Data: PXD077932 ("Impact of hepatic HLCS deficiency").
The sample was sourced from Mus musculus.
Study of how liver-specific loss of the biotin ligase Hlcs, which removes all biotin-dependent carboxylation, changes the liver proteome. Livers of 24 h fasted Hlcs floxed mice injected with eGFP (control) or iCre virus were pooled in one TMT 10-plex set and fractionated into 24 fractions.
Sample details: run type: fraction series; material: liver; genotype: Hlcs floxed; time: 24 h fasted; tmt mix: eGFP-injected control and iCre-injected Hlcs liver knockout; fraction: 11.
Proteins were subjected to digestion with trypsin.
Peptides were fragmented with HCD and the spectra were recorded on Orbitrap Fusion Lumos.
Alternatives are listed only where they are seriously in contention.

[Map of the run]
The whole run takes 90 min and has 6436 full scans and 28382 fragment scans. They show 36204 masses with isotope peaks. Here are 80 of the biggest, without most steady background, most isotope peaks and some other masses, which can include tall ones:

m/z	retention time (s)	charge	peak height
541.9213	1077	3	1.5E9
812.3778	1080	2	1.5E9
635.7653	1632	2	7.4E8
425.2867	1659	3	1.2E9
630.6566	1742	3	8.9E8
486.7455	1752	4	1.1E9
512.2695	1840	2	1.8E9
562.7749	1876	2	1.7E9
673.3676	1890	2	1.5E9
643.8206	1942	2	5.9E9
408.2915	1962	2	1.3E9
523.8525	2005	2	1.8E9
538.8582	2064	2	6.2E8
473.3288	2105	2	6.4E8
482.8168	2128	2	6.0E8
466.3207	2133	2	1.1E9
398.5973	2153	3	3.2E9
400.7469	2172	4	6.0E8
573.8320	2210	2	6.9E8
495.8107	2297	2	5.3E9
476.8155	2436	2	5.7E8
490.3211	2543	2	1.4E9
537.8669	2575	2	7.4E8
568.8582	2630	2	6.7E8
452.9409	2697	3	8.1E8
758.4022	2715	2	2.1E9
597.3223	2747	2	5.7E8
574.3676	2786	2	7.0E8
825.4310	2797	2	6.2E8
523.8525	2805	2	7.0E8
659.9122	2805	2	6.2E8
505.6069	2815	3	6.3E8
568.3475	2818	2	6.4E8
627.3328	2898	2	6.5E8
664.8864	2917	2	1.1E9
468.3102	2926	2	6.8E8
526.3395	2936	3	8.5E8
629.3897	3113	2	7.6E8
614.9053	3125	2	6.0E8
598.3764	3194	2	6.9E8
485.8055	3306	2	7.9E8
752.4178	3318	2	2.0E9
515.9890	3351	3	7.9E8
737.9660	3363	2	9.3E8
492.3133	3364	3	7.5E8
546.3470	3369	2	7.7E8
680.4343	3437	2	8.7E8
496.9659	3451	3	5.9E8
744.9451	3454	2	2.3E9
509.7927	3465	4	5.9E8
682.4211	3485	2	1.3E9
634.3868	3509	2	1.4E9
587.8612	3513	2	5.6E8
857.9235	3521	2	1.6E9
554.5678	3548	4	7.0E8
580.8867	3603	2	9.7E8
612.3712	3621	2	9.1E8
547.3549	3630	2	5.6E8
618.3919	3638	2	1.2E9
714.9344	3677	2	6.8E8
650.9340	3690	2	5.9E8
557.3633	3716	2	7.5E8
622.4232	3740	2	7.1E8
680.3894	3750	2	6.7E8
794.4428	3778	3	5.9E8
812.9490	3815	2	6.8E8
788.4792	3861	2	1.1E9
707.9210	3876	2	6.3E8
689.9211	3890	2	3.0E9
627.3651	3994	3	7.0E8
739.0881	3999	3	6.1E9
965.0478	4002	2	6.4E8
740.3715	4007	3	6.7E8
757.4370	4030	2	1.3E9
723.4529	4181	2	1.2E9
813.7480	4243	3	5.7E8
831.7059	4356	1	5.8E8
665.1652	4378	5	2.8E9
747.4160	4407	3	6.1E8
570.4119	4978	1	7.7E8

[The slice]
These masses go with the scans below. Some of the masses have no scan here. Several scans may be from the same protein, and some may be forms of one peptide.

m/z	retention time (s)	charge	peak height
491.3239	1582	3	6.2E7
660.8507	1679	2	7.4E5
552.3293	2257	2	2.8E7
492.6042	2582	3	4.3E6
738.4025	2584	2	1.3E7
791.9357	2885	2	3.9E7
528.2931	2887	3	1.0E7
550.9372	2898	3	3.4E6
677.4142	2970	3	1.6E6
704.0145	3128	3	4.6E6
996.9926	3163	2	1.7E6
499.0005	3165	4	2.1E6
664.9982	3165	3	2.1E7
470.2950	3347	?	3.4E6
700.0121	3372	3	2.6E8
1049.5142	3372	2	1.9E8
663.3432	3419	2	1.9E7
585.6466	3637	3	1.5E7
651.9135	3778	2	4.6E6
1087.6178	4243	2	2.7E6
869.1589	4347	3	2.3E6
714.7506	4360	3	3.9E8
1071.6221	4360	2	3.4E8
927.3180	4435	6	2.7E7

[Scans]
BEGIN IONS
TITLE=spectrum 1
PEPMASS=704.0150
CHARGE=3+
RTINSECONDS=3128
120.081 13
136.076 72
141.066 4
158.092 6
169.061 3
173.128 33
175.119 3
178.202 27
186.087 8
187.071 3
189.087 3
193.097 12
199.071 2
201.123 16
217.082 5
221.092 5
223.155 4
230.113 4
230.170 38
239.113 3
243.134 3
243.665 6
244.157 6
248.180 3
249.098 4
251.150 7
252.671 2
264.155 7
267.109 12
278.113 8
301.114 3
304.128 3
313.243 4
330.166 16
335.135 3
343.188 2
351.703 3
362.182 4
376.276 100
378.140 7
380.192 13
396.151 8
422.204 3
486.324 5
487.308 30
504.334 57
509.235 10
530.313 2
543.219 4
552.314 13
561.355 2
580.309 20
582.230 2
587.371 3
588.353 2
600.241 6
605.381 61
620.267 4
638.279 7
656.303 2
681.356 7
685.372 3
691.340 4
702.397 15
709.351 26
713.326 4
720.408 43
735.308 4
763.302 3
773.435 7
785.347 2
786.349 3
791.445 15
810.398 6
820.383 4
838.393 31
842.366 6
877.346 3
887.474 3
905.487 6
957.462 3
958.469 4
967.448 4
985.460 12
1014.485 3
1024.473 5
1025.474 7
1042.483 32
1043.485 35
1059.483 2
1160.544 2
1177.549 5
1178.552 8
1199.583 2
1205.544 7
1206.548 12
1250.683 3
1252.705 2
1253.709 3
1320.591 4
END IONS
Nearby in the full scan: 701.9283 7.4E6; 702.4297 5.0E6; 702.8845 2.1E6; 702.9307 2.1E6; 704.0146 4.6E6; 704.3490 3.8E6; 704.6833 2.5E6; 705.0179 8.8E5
Leading candidate: SLELHEEFGYNADTQK[+229.1629]
Posterior probability: 0.99
Fragment ions: 376.28 -> y1; 136.08 -> immonium Y; 605.38 -> y3; 504.33 -> y2; 720.41 -> y4; 230.17 -> tag ion; 1043.49 -> b9 13C; 173.13 -> a2; 1042.48 -> b9; 838.39 -> b7; 487.31 -> y2-NH3; 709.35 -> b6; 580.31 -> b5; 330.17 -> b3; 201.12 -> b2; 791.45 -> y5; 702.40 -> y4-H2O; 380.19 -> internal-ELH; 120.08 -> immonium F; 552.31 -> a5; 267.11 -> internal-HE; 985.46 -> b8; 193.10 -> internal-GY-CO; 509.24 -> internal-ELHE; 186.09 -> internal-NA; 278.11 -> internal-YN; 396.15 -> internal-HEE; 378.14 -> internal-HEE-H2O; 1205.54 -> b10; 251.15 -> internal-LH; 681.36 -> a6; 773.44 -> y5-H2O; 244.16 -> y2-NH3++; 905.49 -> y6; 810.40 -> a7; 158.09 -> internal-NA-CO; 1177.55 -> a10; 1024.47 -> b9-H2O; 221.09 -> internal-GY; 486.32 -> y2-H2O; 217.08 -> internal-DT; 543.22 -> internal-HEEF; 820.38 -> b7-H2O; 249.10 -> internal-HE-H2O; 223.16 -> internal-LH-CO; 967.45 -> b8-H2O; 691.34 -> b6-H2O; 230.11 -> internal-TQ; 362.18 -> internal-ELH-H2O; 887.47 -> y6-H2O; 957.46 -> a8; 587.37 -> y3-H2O; 243.13 -> internal-LE; 301.11 -> internal-NAD; 1014.49 -> a9; 351.70 -> y4-H2O++; 239.11 -> internal-HE-CO; 189.09 -> internal-DT-CO; 335.14 -> internal-GYN; 187.07 -> internal-AD; 252.67 -> y2++; 199.07 -> internal-DT-H2O; 588.35 -> y3-NH3

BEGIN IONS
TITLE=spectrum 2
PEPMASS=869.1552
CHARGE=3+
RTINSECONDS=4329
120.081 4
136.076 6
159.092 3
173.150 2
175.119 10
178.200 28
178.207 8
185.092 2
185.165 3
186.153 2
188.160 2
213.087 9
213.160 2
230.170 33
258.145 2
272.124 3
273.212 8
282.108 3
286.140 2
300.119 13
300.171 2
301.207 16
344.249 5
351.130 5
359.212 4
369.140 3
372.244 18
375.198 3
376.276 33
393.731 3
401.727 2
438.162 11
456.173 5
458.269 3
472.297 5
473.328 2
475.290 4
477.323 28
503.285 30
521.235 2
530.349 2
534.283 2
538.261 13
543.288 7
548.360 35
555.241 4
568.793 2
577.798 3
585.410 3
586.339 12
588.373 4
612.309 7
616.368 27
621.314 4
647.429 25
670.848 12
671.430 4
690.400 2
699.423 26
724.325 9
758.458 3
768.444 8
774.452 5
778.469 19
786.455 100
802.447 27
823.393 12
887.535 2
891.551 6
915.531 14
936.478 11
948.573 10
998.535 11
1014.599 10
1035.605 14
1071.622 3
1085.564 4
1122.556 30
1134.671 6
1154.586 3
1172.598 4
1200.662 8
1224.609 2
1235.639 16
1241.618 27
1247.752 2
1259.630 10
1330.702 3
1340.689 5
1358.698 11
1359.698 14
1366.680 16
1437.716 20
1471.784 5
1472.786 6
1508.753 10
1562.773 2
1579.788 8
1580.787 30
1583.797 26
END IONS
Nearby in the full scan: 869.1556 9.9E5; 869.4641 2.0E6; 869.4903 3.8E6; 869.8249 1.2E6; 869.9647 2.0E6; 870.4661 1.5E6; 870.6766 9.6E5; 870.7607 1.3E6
Leading candidate: [+229.1629]-EINLSPDSSSVIVSGLMVATK[+229.1629]
Posterior probability: 0.99
Fragment ions: 786.46 -> b5; 548.36 -> y3; 376.28 -> y1; 230.17 -> tag ion; 477.32 -> y2; 1241.62 -> b10-H2O; 699.42 -> b4; 647.43 -> y4; 778.47 -> y5; 1035.61 -> y8; 1359.70 -> b11 13C; 300.12 -> internal-SPD; 586.34 -> b3; 1358.70 -> b11; 998.54 -> b7; 1259.63 -> b10; 948.57 -> y7; 768.44 -> b5-H2O; 1472.79 -> b12 13C; 1134.67 -> y9; 891.55 -> y6; 472.30 -> b2; 1471.78 -> b12; 1340.69 -> b11-H2O; 1172.60 -> b9; 671.43 -> a4; 1085.56 -> b8; 359.21 -> b1; 1330.70 -> a11; 758.46 -> a5; 282.11 -> internal-SPD-H2O; 1154.59 -> b9-H2O; 530.35 -> y3-H2O; 1247.75 -> y10; 258.15 -> internal-SGL

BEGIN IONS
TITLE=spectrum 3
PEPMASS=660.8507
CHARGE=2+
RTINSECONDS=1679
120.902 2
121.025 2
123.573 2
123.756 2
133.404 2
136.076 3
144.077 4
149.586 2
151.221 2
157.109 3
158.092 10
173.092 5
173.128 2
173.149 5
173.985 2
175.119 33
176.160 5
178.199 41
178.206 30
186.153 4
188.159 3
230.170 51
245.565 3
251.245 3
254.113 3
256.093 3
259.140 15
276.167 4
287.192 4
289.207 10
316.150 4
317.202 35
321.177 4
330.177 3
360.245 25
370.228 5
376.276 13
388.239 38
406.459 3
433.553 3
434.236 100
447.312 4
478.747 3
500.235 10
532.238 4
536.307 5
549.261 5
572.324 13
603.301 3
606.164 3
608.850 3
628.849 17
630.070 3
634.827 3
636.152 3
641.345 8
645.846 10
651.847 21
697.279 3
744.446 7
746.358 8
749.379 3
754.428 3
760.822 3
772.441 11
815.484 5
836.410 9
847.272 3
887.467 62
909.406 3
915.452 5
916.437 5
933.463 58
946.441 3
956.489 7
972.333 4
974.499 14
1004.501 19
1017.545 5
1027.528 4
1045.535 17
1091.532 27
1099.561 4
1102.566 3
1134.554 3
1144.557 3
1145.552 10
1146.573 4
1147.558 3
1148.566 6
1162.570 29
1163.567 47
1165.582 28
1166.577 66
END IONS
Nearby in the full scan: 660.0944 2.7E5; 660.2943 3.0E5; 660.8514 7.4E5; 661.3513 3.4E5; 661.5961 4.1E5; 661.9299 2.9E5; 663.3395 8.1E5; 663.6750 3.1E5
Leading candidate: [+229.1629]-SAPSSLDSATR
Posterior probability: 0.99
Fragment ions: 434.24 -> y4; 887.47 -> b7; 933.46 -> y9; 230.17 -> tag ion; 388.24 -> b2; 317.20 -> b1; 175.12 -> y1; 360.25 -> a2; 651.85 -> precursor-H2O++; 1004.50 -> y10; 1045.54 -> b9; 259.14 -> y2-NH3; 974.50 -> b8; 572.32 -> b4; 772.44 -> b6; 289.21 -> a1; 158.09 -> y1-NH3; 500.24 -> internal-PSSLD; 836.41 -> y8; 641.35 -> b5-H2O; 956.49 -> b8-H2O; 744.45 -> a6; 916.44 -> y9-NH3; 1017.55 -> a9; 915.45 -> y9-H2O; 549.26 -> y5; 173.09 -> internal-AT; 370.23 -> b2-H2O; 532.24 -> y5-NH3; 1146.57 -> b10; 1027.53 -> b9-H2O; 276.17 -> y2; 316.15 -> internal-SLD; 749.38 -> y7; 330.18 -> y3-NH3; 754.43 -> b6-H2O; 157.11 -> y1-H2O

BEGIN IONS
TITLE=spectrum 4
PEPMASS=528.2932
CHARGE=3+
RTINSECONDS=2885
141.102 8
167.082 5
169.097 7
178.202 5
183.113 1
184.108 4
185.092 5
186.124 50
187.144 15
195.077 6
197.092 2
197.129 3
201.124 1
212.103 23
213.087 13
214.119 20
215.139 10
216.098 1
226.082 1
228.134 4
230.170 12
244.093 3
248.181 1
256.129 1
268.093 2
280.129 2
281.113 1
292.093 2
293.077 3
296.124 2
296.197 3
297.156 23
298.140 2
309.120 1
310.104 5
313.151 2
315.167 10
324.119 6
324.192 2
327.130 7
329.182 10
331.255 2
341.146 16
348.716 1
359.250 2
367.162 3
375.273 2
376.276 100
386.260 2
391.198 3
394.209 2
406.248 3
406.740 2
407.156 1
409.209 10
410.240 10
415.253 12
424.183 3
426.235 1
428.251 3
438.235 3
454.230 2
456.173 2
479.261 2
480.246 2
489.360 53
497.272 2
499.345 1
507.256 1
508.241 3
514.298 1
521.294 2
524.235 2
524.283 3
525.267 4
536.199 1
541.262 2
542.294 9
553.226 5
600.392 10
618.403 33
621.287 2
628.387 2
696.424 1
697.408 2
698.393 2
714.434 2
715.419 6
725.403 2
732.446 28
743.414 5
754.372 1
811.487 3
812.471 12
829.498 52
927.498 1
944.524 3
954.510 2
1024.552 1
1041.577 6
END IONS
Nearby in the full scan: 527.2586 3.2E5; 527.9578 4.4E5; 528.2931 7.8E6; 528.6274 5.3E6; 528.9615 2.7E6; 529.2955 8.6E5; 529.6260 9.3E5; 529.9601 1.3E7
Leading candidate: NVTLNPDPNEIK[+229.1629]
Posterior probability: 0.99
Fragment ions: 376.28 -> y1; 489.36 -> y2; 829.50 -> y5; 186.12 -> a2; 618.40 -> y3; 732.45 -> y4; 297.16 -> b3-H2O; 212.10 -> internal-NP; 214.12 -> b2; 341.15 -> internal-PNE; 187.14 -> internal-TL-CO; 213.09 -> internal-PD; 230.17 -> tag ion; 812.47 -> y5-NH3; 415.25 -> y5++; 600.39 -> y3-H2O; 329.18 -> internal-TLN; 315.17 -> b3; 410.24 -> b4-H2O; 215.14 -> internal-TL; 542.29 -> b5; 327.13 -> internal-NPD; 715.42 -> y4-NH3; 1041.58 -> y7; 553.23 -> internal-PDPNE; 185.09 -> internal-PD-CO; 228.13 -> internal-LN; 184.11 -> internal-NP-CO; 525.27 -> b5-NH3; 197.13 -> internal-TL-H2O; 244.09 -> internal-NE; 811.49 -> y5-H2O; 944.52 -> y6; 406.25 -> y5-H2O++; 428.25 -> b4; 424.18 -> internal-NPDP; 524.28 -> b5-H2O; 197.09 -> b2-NH3; 454.23 -> internal-PNEI; 298.14 -> b3-NH3; 359.25 -> y1-NH3; 406.74 -> y5-NH3++; 714.43 -> y4-H2O; 456.17 -> internal-DPNE; 521.29 -> y7++; 226.08 -> internal-NE-H2O; 1024.55 -> y7-NH3; 754.37 -> b7; 201.12 -> internal-VT; 426.24 -> internal-TLNP; 514.30 -> a5; 216.10 -> internal-NE-CO; 183.11 -> internal-VT-H2O; 927.50 -> y6-NH3

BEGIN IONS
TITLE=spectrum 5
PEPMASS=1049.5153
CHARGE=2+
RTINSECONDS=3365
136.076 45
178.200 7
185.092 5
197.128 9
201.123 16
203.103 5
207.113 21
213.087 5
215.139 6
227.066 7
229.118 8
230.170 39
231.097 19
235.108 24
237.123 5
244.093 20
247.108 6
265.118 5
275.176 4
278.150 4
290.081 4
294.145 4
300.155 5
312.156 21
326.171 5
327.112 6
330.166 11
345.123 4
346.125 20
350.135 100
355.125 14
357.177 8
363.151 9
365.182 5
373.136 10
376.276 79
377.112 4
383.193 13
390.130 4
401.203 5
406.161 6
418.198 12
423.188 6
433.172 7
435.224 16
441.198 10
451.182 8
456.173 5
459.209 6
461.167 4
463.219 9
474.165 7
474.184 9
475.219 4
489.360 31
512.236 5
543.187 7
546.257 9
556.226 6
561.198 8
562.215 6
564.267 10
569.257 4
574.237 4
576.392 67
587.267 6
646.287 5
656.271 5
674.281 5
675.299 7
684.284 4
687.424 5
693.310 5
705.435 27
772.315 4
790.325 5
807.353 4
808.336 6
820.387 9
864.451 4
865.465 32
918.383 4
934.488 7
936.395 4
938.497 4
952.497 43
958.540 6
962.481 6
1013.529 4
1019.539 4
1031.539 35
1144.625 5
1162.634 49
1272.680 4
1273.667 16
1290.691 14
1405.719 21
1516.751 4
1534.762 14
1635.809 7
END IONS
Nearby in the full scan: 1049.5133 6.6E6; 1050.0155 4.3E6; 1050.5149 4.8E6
Leading candidate: YADLTEDQLPSC[+57.0215]ESLK[+229.1629]
Posterior probability: 0.85
Other contenders: YADLTEDQPLSC[+57.0215]ESLK[+229.1629], probability 0.10
These differ by one swap of neighbours.
Fragment ions, assuming the first: 350.14 -> b3; 376.28 -> y1; 576.39 -> y3; 1162.63 -> y8; 136.08 -> immonium Y; 952.50 -> y6; 230.17 -> tag ion; 1031.54 -> y7-H2O; 865.47 -> y5; 489.36 -> y2; 705.44 -> y4; 235.11 -> b2; 207.11 -> a2; 312.16 -> internal-DLT-H2O; 1405.72 -> y10; 346.13 -> internal-TED; 244.09 -> internal-DQ; 231.10 -> internal-TE; 201.12 -> internal-SL; 1273.67 -> y9-NH3; 435.22 -> a4; 1290.69 -> y9; 355.13 -> internal-EDQ-H2O; 1534.76 -> y11; 330.17 -> internal-DLT; 564.27 -> b5; 373.14 -> internal-EDQ; 546.26 -> b5-H2O; 197.13 -> internal-LT-H2O; 474.18 -> internal-TEDQ; 463.22 -> b4; 229.12 -> internal-DL; 561.20 -> internal-PSC[+57.0215]ES; 357.18 -> internal-DQL; 474.17 -> internal-PSC[+57.0215]E; 934.49 -> y6-H2O; 675.30 -> b6-H2O; 1635.81 -> y12; 459.21 -> internal-DLTE; 215.14 -> internal-LT; 808.34 -> b7; 327.11 -> internal-PSC[+57.0215]-H2O; 401.20 -> internal-ADLT; 300.16 -> internal-ADL; 687.42 -> y4-H2O; 203.10 -> internal-TE-CO; 213.09 -> internal-TE-H2O; 693.31 -> b6; 674.28 -> internal-PSC[+57.0215]ESL; 790.33 -> b7-H2O; 185.09 -> internal-PS; 1144.63 -> y8-H2O; 345.12 -> internal-PSC[+57.0215]; 1516.75 -> y11-H2O; 377.11 -> internal-SC[+57.0215]E; 936.40 -> b8; 1272.68 -> y9-H2O; 918.38 -> b8-H2O; 290.08 -> internal-C[+57.0215]E

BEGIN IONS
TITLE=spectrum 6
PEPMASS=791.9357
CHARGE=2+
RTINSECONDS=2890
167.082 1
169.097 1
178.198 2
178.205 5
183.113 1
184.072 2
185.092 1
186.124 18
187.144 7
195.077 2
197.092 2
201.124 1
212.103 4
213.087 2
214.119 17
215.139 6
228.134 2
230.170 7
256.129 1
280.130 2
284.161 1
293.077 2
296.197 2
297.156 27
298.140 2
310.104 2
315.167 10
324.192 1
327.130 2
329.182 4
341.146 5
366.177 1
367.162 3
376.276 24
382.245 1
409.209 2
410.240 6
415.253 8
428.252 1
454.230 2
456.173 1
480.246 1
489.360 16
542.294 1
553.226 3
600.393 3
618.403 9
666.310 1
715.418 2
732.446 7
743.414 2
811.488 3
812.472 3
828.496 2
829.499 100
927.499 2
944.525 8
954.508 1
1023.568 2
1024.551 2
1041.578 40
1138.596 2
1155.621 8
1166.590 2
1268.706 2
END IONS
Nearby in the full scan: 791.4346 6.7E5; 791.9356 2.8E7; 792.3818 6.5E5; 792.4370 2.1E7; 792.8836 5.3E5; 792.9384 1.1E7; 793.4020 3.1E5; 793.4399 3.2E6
Same neutral mass as scan 4, at another charge and at about the same time. Shared peaks include scan 4's b5, y1, y2, y3, y4, y5, y6 and y7.
Leading candidate: NVTLNPDPNEIK[+229.1629]
Posterior probability: 0.99
Fragment ions: 829.50 -> y5; 1041.58 -> y7; 297.16 -> b3-H2O; 376.28 -> y1; 186.12 -> a2; 214.12 -> b2; 489.36 -> y2; 315.17 -> b3; 618.40 -> y3; 1155.62 -> y8; 944.53 -> y6; 732.45 -> y4; 187.14 -> internal-TL-CO; 230.17 -> tag ion; 410.24 -> b4-H2O; 215.14 -> internal-TL; 341.15 -> internal-PNE; 329.18 -> internal-TLN; 212.10 -> internal-NP; 812.47 -> y5-NH3; 600.39 -> y3-H2O; 811.49 -> y5-H2O; 553.23 -> internal-PDPNE; 454.23 -> internal-PNEI; 228.13 -> internal-LN; 213.09 -> internal-PD; 1138.60 -> y8-NH3; 715.42 -> y4-NH3; 1268.71 -> y9; 1024.55 -> y7-NH3; 327.13 -> internal-NPD; 1023.57 -> y7-H2O; 197.09 -> b2-NH3; 927.50 -> y6-NH3; 298.14 -> b3-NH3; 456.17 -> internal-DPNE; 428.25 -> b4; 185.09 -> internal-PD-CO; 183.11 -> internal-VT-H2O; 542.29 -> b5; 201.12 -> internal-VT; 666.31 -> internal-PDPNEI

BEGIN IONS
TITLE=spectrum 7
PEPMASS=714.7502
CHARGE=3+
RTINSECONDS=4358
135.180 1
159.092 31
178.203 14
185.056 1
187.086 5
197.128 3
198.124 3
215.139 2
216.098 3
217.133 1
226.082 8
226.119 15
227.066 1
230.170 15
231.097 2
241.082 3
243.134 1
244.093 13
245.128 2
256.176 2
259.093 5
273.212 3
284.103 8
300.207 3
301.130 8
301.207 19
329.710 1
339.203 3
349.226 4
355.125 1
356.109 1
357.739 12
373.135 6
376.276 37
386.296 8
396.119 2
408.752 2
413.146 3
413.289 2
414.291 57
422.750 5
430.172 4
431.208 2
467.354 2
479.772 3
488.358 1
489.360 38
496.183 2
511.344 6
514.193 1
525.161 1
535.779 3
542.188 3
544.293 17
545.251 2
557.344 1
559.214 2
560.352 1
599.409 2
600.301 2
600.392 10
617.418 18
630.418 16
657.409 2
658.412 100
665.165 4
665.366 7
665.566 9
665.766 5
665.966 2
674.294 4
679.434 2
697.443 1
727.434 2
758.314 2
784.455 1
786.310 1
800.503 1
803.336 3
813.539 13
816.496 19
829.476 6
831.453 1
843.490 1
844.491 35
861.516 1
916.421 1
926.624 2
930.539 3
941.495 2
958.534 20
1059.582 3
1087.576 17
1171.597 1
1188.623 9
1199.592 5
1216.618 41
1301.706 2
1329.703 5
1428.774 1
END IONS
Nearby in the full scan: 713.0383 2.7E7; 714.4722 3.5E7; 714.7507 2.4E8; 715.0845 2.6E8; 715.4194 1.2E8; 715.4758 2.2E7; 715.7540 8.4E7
Leading candidate: [+229.1629]-ALPFWNEEIVPQIK[+229.1629]
Posterior probability: 0.99
Fragment ions: 658.41 -> b4; 414.29 -> b2; 1216.62 -> b8; 489.36 -> y2; 376.28 -> y1; 844.49 -> b5; 159.09 -> immonium W; 958.53 -> b6; 301.21 -> b1; 816.50 -> a5; 617.42 -> y3; 1087.58 -> b7; 544.29 -> internal-LPFW; 630.42 -> a4; 226.12 -> internal-PQ; 230.17 -> tag ion; 813.54 -> y5; 244.09 -> internal-NE; 357.74 -> y4++; 600.39 -> y3-NH3; 1188.62 -> a8; 386.30 -> a2; 301.13 -> internal-WN; 226.08 -> internal-NE-H2O; 511.34 -> b3; 373.14 -> internal-NEE; 259.09 -> internal-EE; 1329.70 -> b9; 1199.59 -> b8-NH3; 674.29 -> internal-PFWNE; 430.17 -> internal-WNE; 349.23 -> y4-NH3++; 1059.58 -> a7; 273.21 -> a1; 198.12 -> internal-PQ-CO; 930.54 -> a6; 803.34 -> internal-PFWNEE; 197.13 -> internal-VP; 339.20 -> internal-PQI; 241.08 -> internal-EE-H2O; 216.10 -> internal-NE-CO; 545.25 -> internal-PFWN; 926.62 -> y6; 431.21 -> internal-PFW; 245.13 -> internal-PF; 1301.71 -> a9; 599.41 -> y3-H2O; 231.10 -> internal-EE-CO; 215.14 -> internal-EI-CO; 559.21 -> internal-WNEE; 697.44 -> y4-NH3; 217.13 -> internal-PF-CO; 243.13 -> internal-EI; 1428.77 -> b10; 355.13 -> internal-NEE-H2O

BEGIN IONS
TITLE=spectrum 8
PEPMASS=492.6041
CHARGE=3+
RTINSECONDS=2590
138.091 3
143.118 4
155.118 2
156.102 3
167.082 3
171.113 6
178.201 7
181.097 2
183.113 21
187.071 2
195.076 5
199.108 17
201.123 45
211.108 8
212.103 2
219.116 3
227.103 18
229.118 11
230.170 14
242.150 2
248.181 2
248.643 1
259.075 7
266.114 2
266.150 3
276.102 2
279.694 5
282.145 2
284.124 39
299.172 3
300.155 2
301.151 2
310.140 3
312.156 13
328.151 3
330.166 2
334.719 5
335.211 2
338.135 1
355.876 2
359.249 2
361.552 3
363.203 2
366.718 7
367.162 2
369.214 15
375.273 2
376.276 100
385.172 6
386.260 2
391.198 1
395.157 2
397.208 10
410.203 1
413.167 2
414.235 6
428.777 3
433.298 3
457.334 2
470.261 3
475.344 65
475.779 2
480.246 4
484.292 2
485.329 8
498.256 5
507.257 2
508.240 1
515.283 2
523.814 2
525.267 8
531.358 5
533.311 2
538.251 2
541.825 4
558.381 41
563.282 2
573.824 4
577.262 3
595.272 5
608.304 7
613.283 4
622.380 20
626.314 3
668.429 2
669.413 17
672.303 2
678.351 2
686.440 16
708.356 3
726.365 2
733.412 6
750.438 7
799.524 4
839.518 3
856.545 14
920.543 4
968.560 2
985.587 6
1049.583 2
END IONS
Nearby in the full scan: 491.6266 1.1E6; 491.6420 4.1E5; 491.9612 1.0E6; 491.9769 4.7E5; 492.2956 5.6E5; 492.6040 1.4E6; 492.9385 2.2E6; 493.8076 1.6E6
Leading candidate: EVTPEGLQM[+15.9949]VK[+229.1629]
Posterior probability: 0.99
Fragment ions: 376.28 -> y1; 475.34 -> y2; 201.12 -> a2; 558.38 -> y3-CH4SO; 284.12 -> internal-PEG; 622.38 -> y3; 227.10 -> internal-PE; 199.11 -> internal-TP; 686.44 -> y4-CH4SO; 856.55 -> y6-CH4SO; 230.17 -> tag ion; 312.16 -> b3-H2O; 229.12 -> b2; 397.21 -> internal-PEGL; 525.27 -> internal-PEGLQ; 211.11 -> b2-H2O; 750.44 -> y4; 385.17 -> internal-TPEG; 171.11 -> internal-GL; 733.41 -> y4-NH3; 985.59 -> y7-CH4SO; 595.27 -> b6-H2O; 541.83 -> y8-CH4SO++; 920.54 -> y6; 613.28 -> b6; 799.52 -> y5-CH4SO; 143.12 -> internal-GL-CO; 573.82 -> y8++; 299.17 -> internal-GLQ; 328.15 -> internal-TPE; 708.36 -> b7-H2O; 310.14 -> internal-TPE-H2O; 181.10 -> internal-TP-H2O; 672.30 -> internal-PEGLQM[+15.9949]; 282.15 -> internal-EGL-H2O; 242.15 -> internal-LQ; 266.11 -> internal-PEG-H2O; 359.25 -> y1-NH3; 457.33 -> y2-H2O; 300.16 -> internal-EGL; 330.17 -> b3; 726.37 -> b7; 187.07 -> internal-EG; 276.10 -> internal-QM[+15.9949]; 1049.58 -> y7; 538.25 -> b5-H2O

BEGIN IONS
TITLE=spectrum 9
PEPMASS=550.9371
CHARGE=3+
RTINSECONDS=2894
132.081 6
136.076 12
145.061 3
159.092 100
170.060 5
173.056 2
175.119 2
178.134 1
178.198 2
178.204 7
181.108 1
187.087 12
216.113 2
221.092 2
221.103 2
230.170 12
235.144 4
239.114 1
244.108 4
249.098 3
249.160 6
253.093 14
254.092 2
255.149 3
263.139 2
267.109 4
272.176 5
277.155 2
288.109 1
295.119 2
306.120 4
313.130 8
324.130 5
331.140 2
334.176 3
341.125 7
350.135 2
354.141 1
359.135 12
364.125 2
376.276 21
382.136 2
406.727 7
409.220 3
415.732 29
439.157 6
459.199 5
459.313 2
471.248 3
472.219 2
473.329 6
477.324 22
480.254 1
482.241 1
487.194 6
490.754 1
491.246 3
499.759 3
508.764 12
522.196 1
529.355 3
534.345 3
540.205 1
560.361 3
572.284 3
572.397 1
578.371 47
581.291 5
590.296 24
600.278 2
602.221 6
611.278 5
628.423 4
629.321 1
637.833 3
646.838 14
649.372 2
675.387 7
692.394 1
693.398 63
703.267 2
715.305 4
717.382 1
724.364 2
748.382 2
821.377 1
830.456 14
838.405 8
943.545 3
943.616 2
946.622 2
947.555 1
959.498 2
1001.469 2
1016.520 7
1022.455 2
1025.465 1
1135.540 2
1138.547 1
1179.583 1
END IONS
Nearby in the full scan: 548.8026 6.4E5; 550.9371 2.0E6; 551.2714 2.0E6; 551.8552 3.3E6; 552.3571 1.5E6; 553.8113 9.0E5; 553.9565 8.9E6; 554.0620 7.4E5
Leading candidate: DGWLYGEHDTTK[+229.1629]
Posterior probability: 0.99
Fragment ions: 159.09 -> immonium W; 693.40 -> y4; 578.37 -> y3; 415.73 -> y5++; 590.30 -> y8++; 477.32 -> y2; 376.28 -> y1; 830.46 -> y5; 253.09 -> internal-HD; 646.84 -> y9++; 230.17 -> tag ion; 136.08 -> immonium Y; 359.14 -> b3; 508.76 -> y7++; 341.13 -> b3-H2O; 1016.52 -> y7; 406.73 -> y5-H2O++; 675.39 -> y4-H2O; 249.16 -> internal-LY-CO; 487.19 -> internal-YGEH; 439.16 -> internal-GEHD; 324.13 -> internal-GEH; 581.29 -> y8-H2O++; 244.11 -> internal-GW; 267.11 -> internal-EH; 306.12 -> internal-GEH-H2O; 249.10 -> internal-EH-H2O; 471.25 -> y6-H2O++; 499.76 -> y7-H2O++; 560.36 -> y3-H2O; 334.18 -> internal-LYG; 637.83 -> y9-H2O++; 145.06 -> a2; 277.16 -> internal-LY; 216.11 -> internal-GW-CO; 364.13 -> internal-EHD-H2O; 221.09 -> internal-YG; 959.50 -> y6; 459.31 -> y2-H2O; 331.14 -> a3; 173.06 -> b2; 350.14 -> internal-YGE; 382.14 -> internal-EHD; 472.22 -> b4; 1179.58 -> y8; 480.25 -> y6++; 239.11 -> internal-EH-CO; 354.14 -> internal-HDT

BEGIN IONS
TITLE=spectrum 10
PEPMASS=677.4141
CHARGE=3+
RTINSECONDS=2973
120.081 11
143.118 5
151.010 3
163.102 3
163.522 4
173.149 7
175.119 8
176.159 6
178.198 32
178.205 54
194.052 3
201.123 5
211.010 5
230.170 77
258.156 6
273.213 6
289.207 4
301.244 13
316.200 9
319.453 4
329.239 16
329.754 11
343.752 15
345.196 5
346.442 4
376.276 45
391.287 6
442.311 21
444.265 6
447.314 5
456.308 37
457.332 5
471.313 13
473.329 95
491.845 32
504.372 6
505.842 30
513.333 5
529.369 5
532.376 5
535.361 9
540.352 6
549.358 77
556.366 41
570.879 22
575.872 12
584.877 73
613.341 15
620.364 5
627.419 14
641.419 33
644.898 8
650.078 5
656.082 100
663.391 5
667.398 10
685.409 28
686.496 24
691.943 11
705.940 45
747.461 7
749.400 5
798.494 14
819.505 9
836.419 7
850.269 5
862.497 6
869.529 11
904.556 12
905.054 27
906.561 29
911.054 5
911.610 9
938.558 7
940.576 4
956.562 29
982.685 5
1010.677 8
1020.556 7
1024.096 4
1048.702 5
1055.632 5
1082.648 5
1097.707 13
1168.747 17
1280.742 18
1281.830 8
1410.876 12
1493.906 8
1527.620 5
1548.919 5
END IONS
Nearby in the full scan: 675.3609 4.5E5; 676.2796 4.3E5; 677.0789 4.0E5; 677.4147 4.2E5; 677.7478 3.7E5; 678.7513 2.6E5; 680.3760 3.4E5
Leading candidate: [+229.1629]-VK[+229.1629]PQVSALEM[+15.9949]PK[+229.1629]
Posterior probability: 0.99
Fragment ions: 656.08 -> precursor-CH4SO+++; 473.33 -> y2; 230.17 -> tag ion; 549.36 -> b6++; 584.88 -> b7++; 705.94 -> b9++; 376.28 -> y1; 556.37 -> y3-CH4SO; 456.31 -> b4++; 641.42 -> b8++; 505.84 -> b5++; 956.56 -> y7-CH4SO; 685.41 -> y4-CH4SO; 686.50 -> b2; 1280.74 -> y10-CH4SO; 1168.75 -> b7; 329.24 -> b1; 343.75 -> b2++; 798.49 -> y5-CH4SO; 301.24 -> a1; 1097.71 -> b6; 1410.88 -> b9; 575.87 -> b7-H2O++; 869.53 -> y6-CH4SO; 911.61 -> b4; 1281.83 -> b8; 1493.91 -> b10-CH4SO; 1010.68 -> b5; 1020.56 -> y7; 862.50 -> y5; 540.35 -> b6-H2O++; 982.69 -> a5; 1055.63 -> y8-CH4SO; 620.36 -> y3; 749.40 -> y4

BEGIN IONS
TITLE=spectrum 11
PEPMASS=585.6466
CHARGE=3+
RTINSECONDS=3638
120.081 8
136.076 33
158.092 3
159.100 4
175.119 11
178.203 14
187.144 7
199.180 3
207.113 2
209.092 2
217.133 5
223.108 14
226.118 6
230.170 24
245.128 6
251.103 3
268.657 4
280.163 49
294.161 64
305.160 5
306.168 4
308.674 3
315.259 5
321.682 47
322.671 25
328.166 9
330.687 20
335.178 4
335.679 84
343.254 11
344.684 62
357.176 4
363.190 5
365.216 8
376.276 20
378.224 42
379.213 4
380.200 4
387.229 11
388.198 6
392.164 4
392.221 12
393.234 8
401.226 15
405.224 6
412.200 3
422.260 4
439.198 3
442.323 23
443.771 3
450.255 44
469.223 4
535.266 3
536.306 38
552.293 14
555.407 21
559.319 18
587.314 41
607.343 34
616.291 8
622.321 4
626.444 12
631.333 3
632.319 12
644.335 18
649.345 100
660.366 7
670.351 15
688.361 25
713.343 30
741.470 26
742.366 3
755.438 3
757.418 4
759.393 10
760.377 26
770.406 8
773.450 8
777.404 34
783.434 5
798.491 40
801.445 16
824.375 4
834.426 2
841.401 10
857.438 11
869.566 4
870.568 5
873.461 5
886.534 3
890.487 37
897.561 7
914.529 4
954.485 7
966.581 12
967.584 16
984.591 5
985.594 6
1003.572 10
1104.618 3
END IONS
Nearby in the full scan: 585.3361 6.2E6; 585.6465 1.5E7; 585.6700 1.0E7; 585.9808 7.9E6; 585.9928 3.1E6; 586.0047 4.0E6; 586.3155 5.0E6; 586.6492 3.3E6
Leading candidate: [+229.1629]-YGHTLIQPFM[+15.9949]FR
Posterior probability: 0.99
Fragment ions: 649.35 -> y5-CH4SO; 335.68 -> b4-H2O++; 294.16 -> b3++; 344.68 -> b4++; 450.26 -> b2; 587.31 -> b3; 890.49 -> y7-CH4SO; 777.40 -> y6-CH4SO; 136.08 -> immonium Y; 713.34 -> y5; 688.36 -> b4; 230.17 -> tag ion; 644.34 -> y10-H2O++; 559.32 -> a3; 801.45 -> b5; 401.23 -> b5++; 670.35 -> b4-H2O; 552.29 -> y4-CH4SO; 392.22 -> b5-H2O++; 175.12 -> y1; 841.40 -> y6; 1003.57 -> y8-CH4SO; 393.23 -> b1; 616.29 -> y4; 120.08 -> immonium F; 773.45 -> a5; 660.37 -> a4; 954.49 -> y7; 405.22 -> y3-CH4SO; 783.43 -> b5-H2O; 305.16 -> y2-NH3; 392.16 -> internal-PFM[+15.9949]; 422.26 -> a2; 357.18 -> y5++; 914.53 -> b6; 469.22 -> y3; 824.38 -> y6-NH3; 886.53 -> a6; 1104.62 -> y9-CH4SO; 158.09 -> y1-NH3
Likely also present: [+229.1629]-LVLADGVSYAC[+57.0215]K[+229.1629] (3+), giving 376.28 -> y1; 442.32 -> b2; 536.31 -> y2; 555.41 -> b3; 607.34 -> y3; 626.44 -> b4; 741.47 -> b5; 770.41 -> y4; 798.49 -> b6; 857.44 -> y5; 897.56 -> b7; 984.59 -> b8

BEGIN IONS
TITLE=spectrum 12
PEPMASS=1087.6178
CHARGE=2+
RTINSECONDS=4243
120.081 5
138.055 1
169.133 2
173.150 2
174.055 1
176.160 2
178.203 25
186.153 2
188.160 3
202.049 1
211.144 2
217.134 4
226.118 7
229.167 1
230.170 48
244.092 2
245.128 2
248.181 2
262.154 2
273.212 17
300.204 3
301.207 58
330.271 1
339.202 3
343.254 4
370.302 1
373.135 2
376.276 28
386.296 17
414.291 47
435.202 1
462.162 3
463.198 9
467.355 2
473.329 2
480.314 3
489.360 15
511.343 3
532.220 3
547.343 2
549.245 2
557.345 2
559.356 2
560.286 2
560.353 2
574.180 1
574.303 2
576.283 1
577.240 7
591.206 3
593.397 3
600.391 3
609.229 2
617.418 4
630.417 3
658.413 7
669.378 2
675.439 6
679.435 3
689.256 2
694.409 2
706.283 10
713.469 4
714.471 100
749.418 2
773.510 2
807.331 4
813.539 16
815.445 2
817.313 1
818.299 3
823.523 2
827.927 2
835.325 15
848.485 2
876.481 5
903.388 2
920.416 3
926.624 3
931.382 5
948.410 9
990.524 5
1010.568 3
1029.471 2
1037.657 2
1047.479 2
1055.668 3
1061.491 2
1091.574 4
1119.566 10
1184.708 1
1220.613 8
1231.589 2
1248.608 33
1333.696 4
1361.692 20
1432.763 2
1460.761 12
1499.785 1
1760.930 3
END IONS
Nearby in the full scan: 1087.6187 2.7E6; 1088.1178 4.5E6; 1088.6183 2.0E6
Relative to scan 7, this peptide measures about 31.99 Da heavier. Shared peaks include scan 7's b2, b3, b4, y1, y2, y3, y5 and y6. Shifted by that mass: that scan's b5 to 876.48, b6 to 990.52, b7 to 1119.57, b8 to 1248.61, b9 to 1361.69.
Leading candidate: [+229.1629]-ALPFW[+31.9898]NEEIVPQIK[+229.1629]
Posterior probability: 0.90
Fragment ions: 714.47 -> y4; 301.21 -> b1; 230.17 -> tag ion; 414.29 -> b2; 1248.61 -> b8; 376.28 -> y1; 1361.69 -> b9; 273.21 -> a1; 386.30 -> a2; 813.54 -> y5; 489.36 -> y2; 835.33 -> internal-PFW[+31.9898]NEE; 1460.76 -> b10; 1119.57 -> b7; 706.28 -> internal-PFW[+31.9898]NE; 463.20 -> internal-PFW[+31.9898]; 1220.61 -> a8; 226.12 -> internal-PQ; 577.24 -> internal-PFW[+31.9898]N; 658.41 -> b4; 990.52 -> b6; 876.48 -> b5; 120.08 -> immonium F; 617.42 -> y3; 217.13 -> internal-PF-CO; 1333.70 -> a9; 1091.57 -> a7; 1055.67 -> y7; 926.62 -> y6; 591.21 -> internal-W[+31.9898]NEE; 1760.93 -> y12; 339.20 -> internal-PQI; 630.42 -> a4; 462.16 -> internal-W[+31.9898]NE; 600.39 -> y3-NH3; 511.34 -> b3; 1231.59 -> b8-NH3; 848.49 -> a5; 1432.76 -> a10; 244.09 -> internal-NE; 609.23 -> internal-FW[+31.9898]NE; 373.14 -> internal-NEE; 1037.66 -> y7-H2O; 211.14 -> internal-LP; 245.13 -> internal-PF; 1499.79 -> y10-NH3; 576.28 -> internal-LPFW[+31.9898]; 1184.71 -> y8

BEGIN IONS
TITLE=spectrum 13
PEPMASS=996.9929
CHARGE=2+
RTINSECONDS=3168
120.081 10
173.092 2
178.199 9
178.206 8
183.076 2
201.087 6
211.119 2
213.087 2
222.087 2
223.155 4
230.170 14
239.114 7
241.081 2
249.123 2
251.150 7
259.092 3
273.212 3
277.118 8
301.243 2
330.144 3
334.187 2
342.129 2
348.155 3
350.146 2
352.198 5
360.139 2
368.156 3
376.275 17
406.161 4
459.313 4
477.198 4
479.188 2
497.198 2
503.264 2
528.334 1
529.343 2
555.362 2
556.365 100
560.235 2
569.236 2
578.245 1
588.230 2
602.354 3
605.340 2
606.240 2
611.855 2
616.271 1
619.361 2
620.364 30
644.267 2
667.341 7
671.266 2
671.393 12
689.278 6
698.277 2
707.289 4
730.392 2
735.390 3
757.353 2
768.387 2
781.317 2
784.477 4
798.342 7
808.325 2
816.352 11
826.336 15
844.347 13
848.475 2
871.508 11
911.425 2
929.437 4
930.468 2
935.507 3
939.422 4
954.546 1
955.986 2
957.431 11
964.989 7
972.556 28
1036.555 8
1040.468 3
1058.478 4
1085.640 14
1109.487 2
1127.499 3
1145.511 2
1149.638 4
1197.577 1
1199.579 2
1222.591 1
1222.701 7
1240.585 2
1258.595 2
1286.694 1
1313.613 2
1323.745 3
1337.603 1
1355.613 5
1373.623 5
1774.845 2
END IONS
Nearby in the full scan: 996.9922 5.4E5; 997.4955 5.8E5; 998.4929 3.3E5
Leading candidate: EAFEETHLTSLDPM[+15.9949]K[+229.1629]
Posterior probability: 0.95
Fragment ions: 556.37 -> y3-CH4SO; 620.36 -> y3; 972.56 -> y7-CH4SO; 376.28 -> y1; 826.34 -> b7-H2O; 1085.64 -> y8-CH4SO; 230.17 -> tag ion; 844.35 -> b7; 671.39 -> y4-CH4SO; 871.51 -> y6-CH4SO; 816.35 -> a7; 957.43 -> b8; 120.08 -> immonium F; 1036.56 -> y7; 964.99 -> precursor-CH4SO++; 1222.70 -> y9-CH4SO; 689.28 -> b6-H2O; 201.09 -> b2; 1373.62 -> b12; 352.20 -> internal-THL; 1355.61 -> b12-H2O; 406.16 -> internal-FEE; 459.31 -> y2-CH4SO; 929.44 -> a8; 1149.64 -> y8; 707.29 -> b6; 784.48 -> y5-CH4SO; 939.42 -> b8-H2O; 477.20 -> b4; 1058.48 -> b9; 1040.47 -> b9-H2O; 348.16 -> b3; 735.39 -> y4; 1323.75 -> y10-CH4SO; 330.14 -> b3-H2O; 368.16 -> internal-ETH; 935.51 -> y6; 602.35 -> y3-H2O; 1127.50 -> b10-H2O; 606.24 -> b5; 1240.59 -> b11-H2O; 342.13 -> internal-EET-H2O; 360.14 -> internal-EET; 1145.51 -> b10; 497.20 -> internal-EETH; 350.15 -> internal-ETH-H2O; 848.48 -> y5; 173.09 -> a2; 183.08 -> b2-H2O; 588.23 -> b5-H2O; 334.19 -> internal-THL-H2O; 1258.60 -> b11; 1286.69 -> y9; 578.25 -> a5

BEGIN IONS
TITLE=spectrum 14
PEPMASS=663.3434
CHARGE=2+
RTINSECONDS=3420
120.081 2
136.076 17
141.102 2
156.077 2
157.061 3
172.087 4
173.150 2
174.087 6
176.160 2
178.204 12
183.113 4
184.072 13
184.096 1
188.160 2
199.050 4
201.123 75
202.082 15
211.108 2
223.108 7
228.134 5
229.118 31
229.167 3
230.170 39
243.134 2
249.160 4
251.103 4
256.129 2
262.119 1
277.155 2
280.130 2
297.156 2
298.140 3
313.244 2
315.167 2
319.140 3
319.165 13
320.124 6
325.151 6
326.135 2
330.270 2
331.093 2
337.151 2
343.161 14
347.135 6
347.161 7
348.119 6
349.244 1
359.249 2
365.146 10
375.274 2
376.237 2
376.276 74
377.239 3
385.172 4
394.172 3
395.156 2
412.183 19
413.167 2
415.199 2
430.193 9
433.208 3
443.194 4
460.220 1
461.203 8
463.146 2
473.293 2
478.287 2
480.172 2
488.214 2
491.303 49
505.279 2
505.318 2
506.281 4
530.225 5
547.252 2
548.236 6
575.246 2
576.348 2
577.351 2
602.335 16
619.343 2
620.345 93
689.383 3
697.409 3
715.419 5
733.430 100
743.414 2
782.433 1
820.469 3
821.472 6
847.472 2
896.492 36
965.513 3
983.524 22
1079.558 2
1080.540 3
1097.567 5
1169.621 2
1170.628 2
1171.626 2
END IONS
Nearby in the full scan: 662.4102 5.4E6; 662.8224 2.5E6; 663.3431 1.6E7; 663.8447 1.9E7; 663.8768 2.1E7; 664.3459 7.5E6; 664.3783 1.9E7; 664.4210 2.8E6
Leading candidate: DLNSYLEDK[+229.1629]
Posterior probability: 0.99
Fragment ions: 733.43 -> y4; 620.35 -> y3; 201.12 -> a2; 376.28 -> y1; 491.30 -> y2; 230.17 -> tag ion; 896.49 -> y5; 229.12 -> b2; 983.52 -> y6; 412.18 -> b4-H2O; 136.08 -> immonium Y; 602.34 -> y3-H2O; 202.08 -> internal-NS; 343.16 -> b3; 184.07 -> internal-NS-H2O; 365.15 -> internal-NSY; 430.19 -> b4; 223.11 -> internal-SY-CO; 325.15 -> b3-H2O; 347.14 -> internal-NSY-H2O; 174.09 -> internal-NS-CO; 1097.57 -> y7; 228.13 -> internal-LN; 715.42 -> y4-H2O; 251.10 -> internal-SY; 249.16 -> internal-YL-CO; 1080.54 -> y7-NH3; 965.51 -> y6-H2O; 243.13 -> internal-LE; 326.14 -> b3-NH3; 315.17 -> a3; 1079.56 -> y7-H2O; 575.25 -> b5-H2O; 473.29 -> y2-H2O; 211.11 -> b2-H2O; 359.25 -> y1-NH3; 413.17 -> b4-NH3; 277.16 -> internal-YL

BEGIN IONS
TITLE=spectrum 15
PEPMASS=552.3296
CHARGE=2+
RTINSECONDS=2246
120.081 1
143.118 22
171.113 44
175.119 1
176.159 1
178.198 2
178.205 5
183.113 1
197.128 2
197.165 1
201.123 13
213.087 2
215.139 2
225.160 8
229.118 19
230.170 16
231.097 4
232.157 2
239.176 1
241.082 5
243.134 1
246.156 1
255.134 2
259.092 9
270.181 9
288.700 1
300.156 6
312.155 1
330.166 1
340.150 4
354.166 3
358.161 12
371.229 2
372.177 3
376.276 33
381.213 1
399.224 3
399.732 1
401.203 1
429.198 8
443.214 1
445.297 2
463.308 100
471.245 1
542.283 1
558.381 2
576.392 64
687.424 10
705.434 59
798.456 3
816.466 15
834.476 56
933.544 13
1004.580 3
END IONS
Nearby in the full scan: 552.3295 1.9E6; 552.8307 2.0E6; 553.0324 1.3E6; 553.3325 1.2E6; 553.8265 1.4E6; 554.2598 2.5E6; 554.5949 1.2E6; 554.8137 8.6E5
Leading candidate: VAVEELSK[+229.1629]
Posterior probability: 0.99
Fragment ions: 463.31 -> y2; 576.39 -> y3; 705.43 -> y4; 834.48 -> y5; 171.11 -> b2; 376.28 -> y1; 143.12 -> a2; 229.12 -> internal-VE; 230.17 -> tag ion; 816.47 -> y5-H2O; 933.54 -> y6; 201.12 -> internal-LS; 358.16 -> internal-VEE; 687.42 -> y4-H2O; 259.09 -> internal-EE; 270.18 -> b3; 429.20 -> internal-AVEE; 300.16 -> internal-AVE; 241.08 -> internal-EE-H2O; 231.10 -> internal-EE-CO; 340.15 -> internal-VEE-H2O; 1004.58 -> y7; 372.18 -> internal-EEL; 399.22 -> b4; 354.17 -> internal-EEL-H2O; 445.30 -> y2-H2O; 558.38 -> y3-H2O; 371.23 -> a4; 215.14 -> internal-EL-CO; 312.16 -> internal-ELS-H2O; 243.13 -> internal-EL; 183.11 -> internal-LS-H2O; 471.25 -> internal-VEEL; 330.17 -> internal-ELS; 381.21 -> b4-H2O

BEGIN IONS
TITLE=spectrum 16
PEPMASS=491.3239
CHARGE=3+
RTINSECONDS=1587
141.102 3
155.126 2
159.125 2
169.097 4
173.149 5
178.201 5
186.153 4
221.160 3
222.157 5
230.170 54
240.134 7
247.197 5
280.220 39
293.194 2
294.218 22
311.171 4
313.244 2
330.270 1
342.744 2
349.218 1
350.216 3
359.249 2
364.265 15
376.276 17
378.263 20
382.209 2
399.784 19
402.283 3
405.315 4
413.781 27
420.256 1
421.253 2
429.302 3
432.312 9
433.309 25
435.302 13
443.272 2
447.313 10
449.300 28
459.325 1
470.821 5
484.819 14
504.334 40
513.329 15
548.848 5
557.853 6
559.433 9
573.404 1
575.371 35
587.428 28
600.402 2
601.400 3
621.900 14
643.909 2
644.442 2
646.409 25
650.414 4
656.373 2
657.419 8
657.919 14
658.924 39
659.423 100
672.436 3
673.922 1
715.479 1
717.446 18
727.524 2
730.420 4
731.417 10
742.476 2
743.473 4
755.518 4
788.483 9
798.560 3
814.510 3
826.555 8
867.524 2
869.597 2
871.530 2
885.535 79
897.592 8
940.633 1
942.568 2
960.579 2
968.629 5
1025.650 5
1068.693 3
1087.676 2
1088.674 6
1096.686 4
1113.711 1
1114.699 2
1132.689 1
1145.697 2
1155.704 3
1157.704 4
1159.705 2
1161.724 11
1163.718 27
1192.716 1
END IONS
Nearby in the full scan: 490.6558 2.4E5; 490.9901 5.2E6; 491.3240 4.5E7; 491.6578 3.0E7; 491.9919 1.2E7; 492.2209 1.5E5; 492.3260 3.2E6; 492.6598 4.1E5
Leading candidate: [+229.1629]-K[+229.1629]PAAAAGAK[+229.1629]
Posterior probability: 0.99
Fragment ions: 885.54 -> y8; 230.17 -> tag ion; 504.33 -> y3; 575.37 -> y4; 449.30 -> b5++; 587.43 -> b1; 413.78 -> b4++; 646.41 -> y5; 294.22 -> b1++; 378.26 -> b3++; 717.45 -> y6; 376.28 -> y1; 513.33 -> b7++; 484.82 -> b6++; 447.31 -> y2; 559.43 -> a1; 788.48 -> y7; 826.56 -> b4; 897.59 -> b5; 240.13 -> internal-PAA; 548.85 -> b8++; 968.63 -> b6; 1025.65 -> b7; 1096.69 -> b8; 755.52 -> b3; 169.10 -> internal-PA; 311.17 -> internal-PAAA; 1068.69 -> a8; 141.10 -> internal-PA-CO; 798.56 -> a4; 429.30 -> y2-H2O; 869.60 -> a5; 342.74 -> b2++; 727.52 -> a3; 359.25 -> y1-NH3; 443.27 -> y8++; 382.21 -> internal-PAAAA; 940.63 -> a6

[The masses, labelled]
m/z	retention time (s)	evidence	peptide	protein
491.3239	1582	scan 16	[+229.1629]-K[+229.1629]PAAAAGAK[+229.1629]	H1-4 (or a close relative)
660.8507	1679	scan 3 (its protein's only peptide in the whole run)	[+229.1629]-SAPSSLDSATR	Ppp6r1 (rests on one peptide)
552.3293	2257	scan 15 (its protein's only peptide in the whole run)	VAVEELSK[+229.1629]	Nqo2 (rests on one peptide)
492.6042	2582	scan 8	EVTPEGLQM[+15.9949]VK[+229.1629]	Paics
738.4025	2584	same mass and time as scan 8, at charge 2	EVTPEGLQM[+15.9949]VK[+229.1629]	Paics
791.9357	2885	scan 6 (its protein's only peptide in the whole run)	NVTLNPDPNEIK[+229.1629]	Idi1 (rests on one peptide)
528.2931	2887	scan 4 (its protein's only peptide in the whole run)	NVTLNPDPNEIK[+229.1629]	Idi1 (rests on one peptide)
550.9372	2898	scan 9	DGWLYGEHDTTK[+229.1629]	Baiap2l1
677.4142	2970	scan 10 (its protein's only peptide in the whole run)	[+229.1629]-VK[+229.1629]PQVSALEM[+15.9949]PK[+229.1629]	Etnk2 (rests on one peptide)
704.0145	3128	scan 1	SLELHEEFGYNADTQK[+229.1629]	Arfip1
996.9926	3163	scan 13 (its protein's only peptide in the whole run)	EAFEETHLTSLDPM[+15.9949]K[+229.1629]	Pnpo (rests on one peptide)
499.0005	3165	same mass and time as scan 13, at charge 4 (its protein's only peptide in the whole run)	EAFEETHLTSLDPM[+15.9949]K[+229.1629]	Pnpo (rests on one peptide)
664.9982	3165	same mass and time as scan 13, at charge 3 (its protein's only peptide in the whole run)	EAFEETHLTSLDPM[+15.9949]K[+229.1629]	Pnpo (rests on one peptide)
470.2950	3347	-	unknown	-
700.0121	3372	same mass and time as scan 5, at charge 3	YADLTEDQLPSC[+57.0215]ESLK[+229.1629]	Pgam1
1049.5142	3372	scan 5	YADLTEDQLPSC[+57.0215]ESLK[+229.1629]	Pgam1
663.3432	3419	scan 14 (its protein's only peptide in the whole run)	DLNSYLEDK[+229.1629]	Eef1e1 (rests on one peptide)
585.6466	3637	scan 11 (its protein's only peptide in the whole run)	[+229.1629]-YGHTLIQPFM[+15.9949]FR	Mpo (rests on one peptide)
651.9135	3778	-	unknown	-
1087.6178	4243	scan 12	[+229.1629]-ALPFW[+31.9898]NEEIVPQIK[+229.1629]	Pgam1
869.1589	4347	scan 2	[+229.1629]-EINLSPDSSSVIVSGLMVATK[+229.1629]	Fn1
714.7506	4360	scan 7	[+229.1629]-ALPFWNEEIVPQIK[+229.1629]	Pgam1
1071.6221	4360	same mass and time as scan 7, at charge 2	[+229.1629]-ALPFWNEEIVPQIK[+229.1629]	Pgam1
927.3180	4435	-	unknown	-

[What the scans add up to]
- Scans 5, 7 and 12: 2 peptides of Phosphoglycerate mutase 1 (Pgam1, Q9DBJ1). These scans cover residues 142-157 and 163-176 of its 254 residues.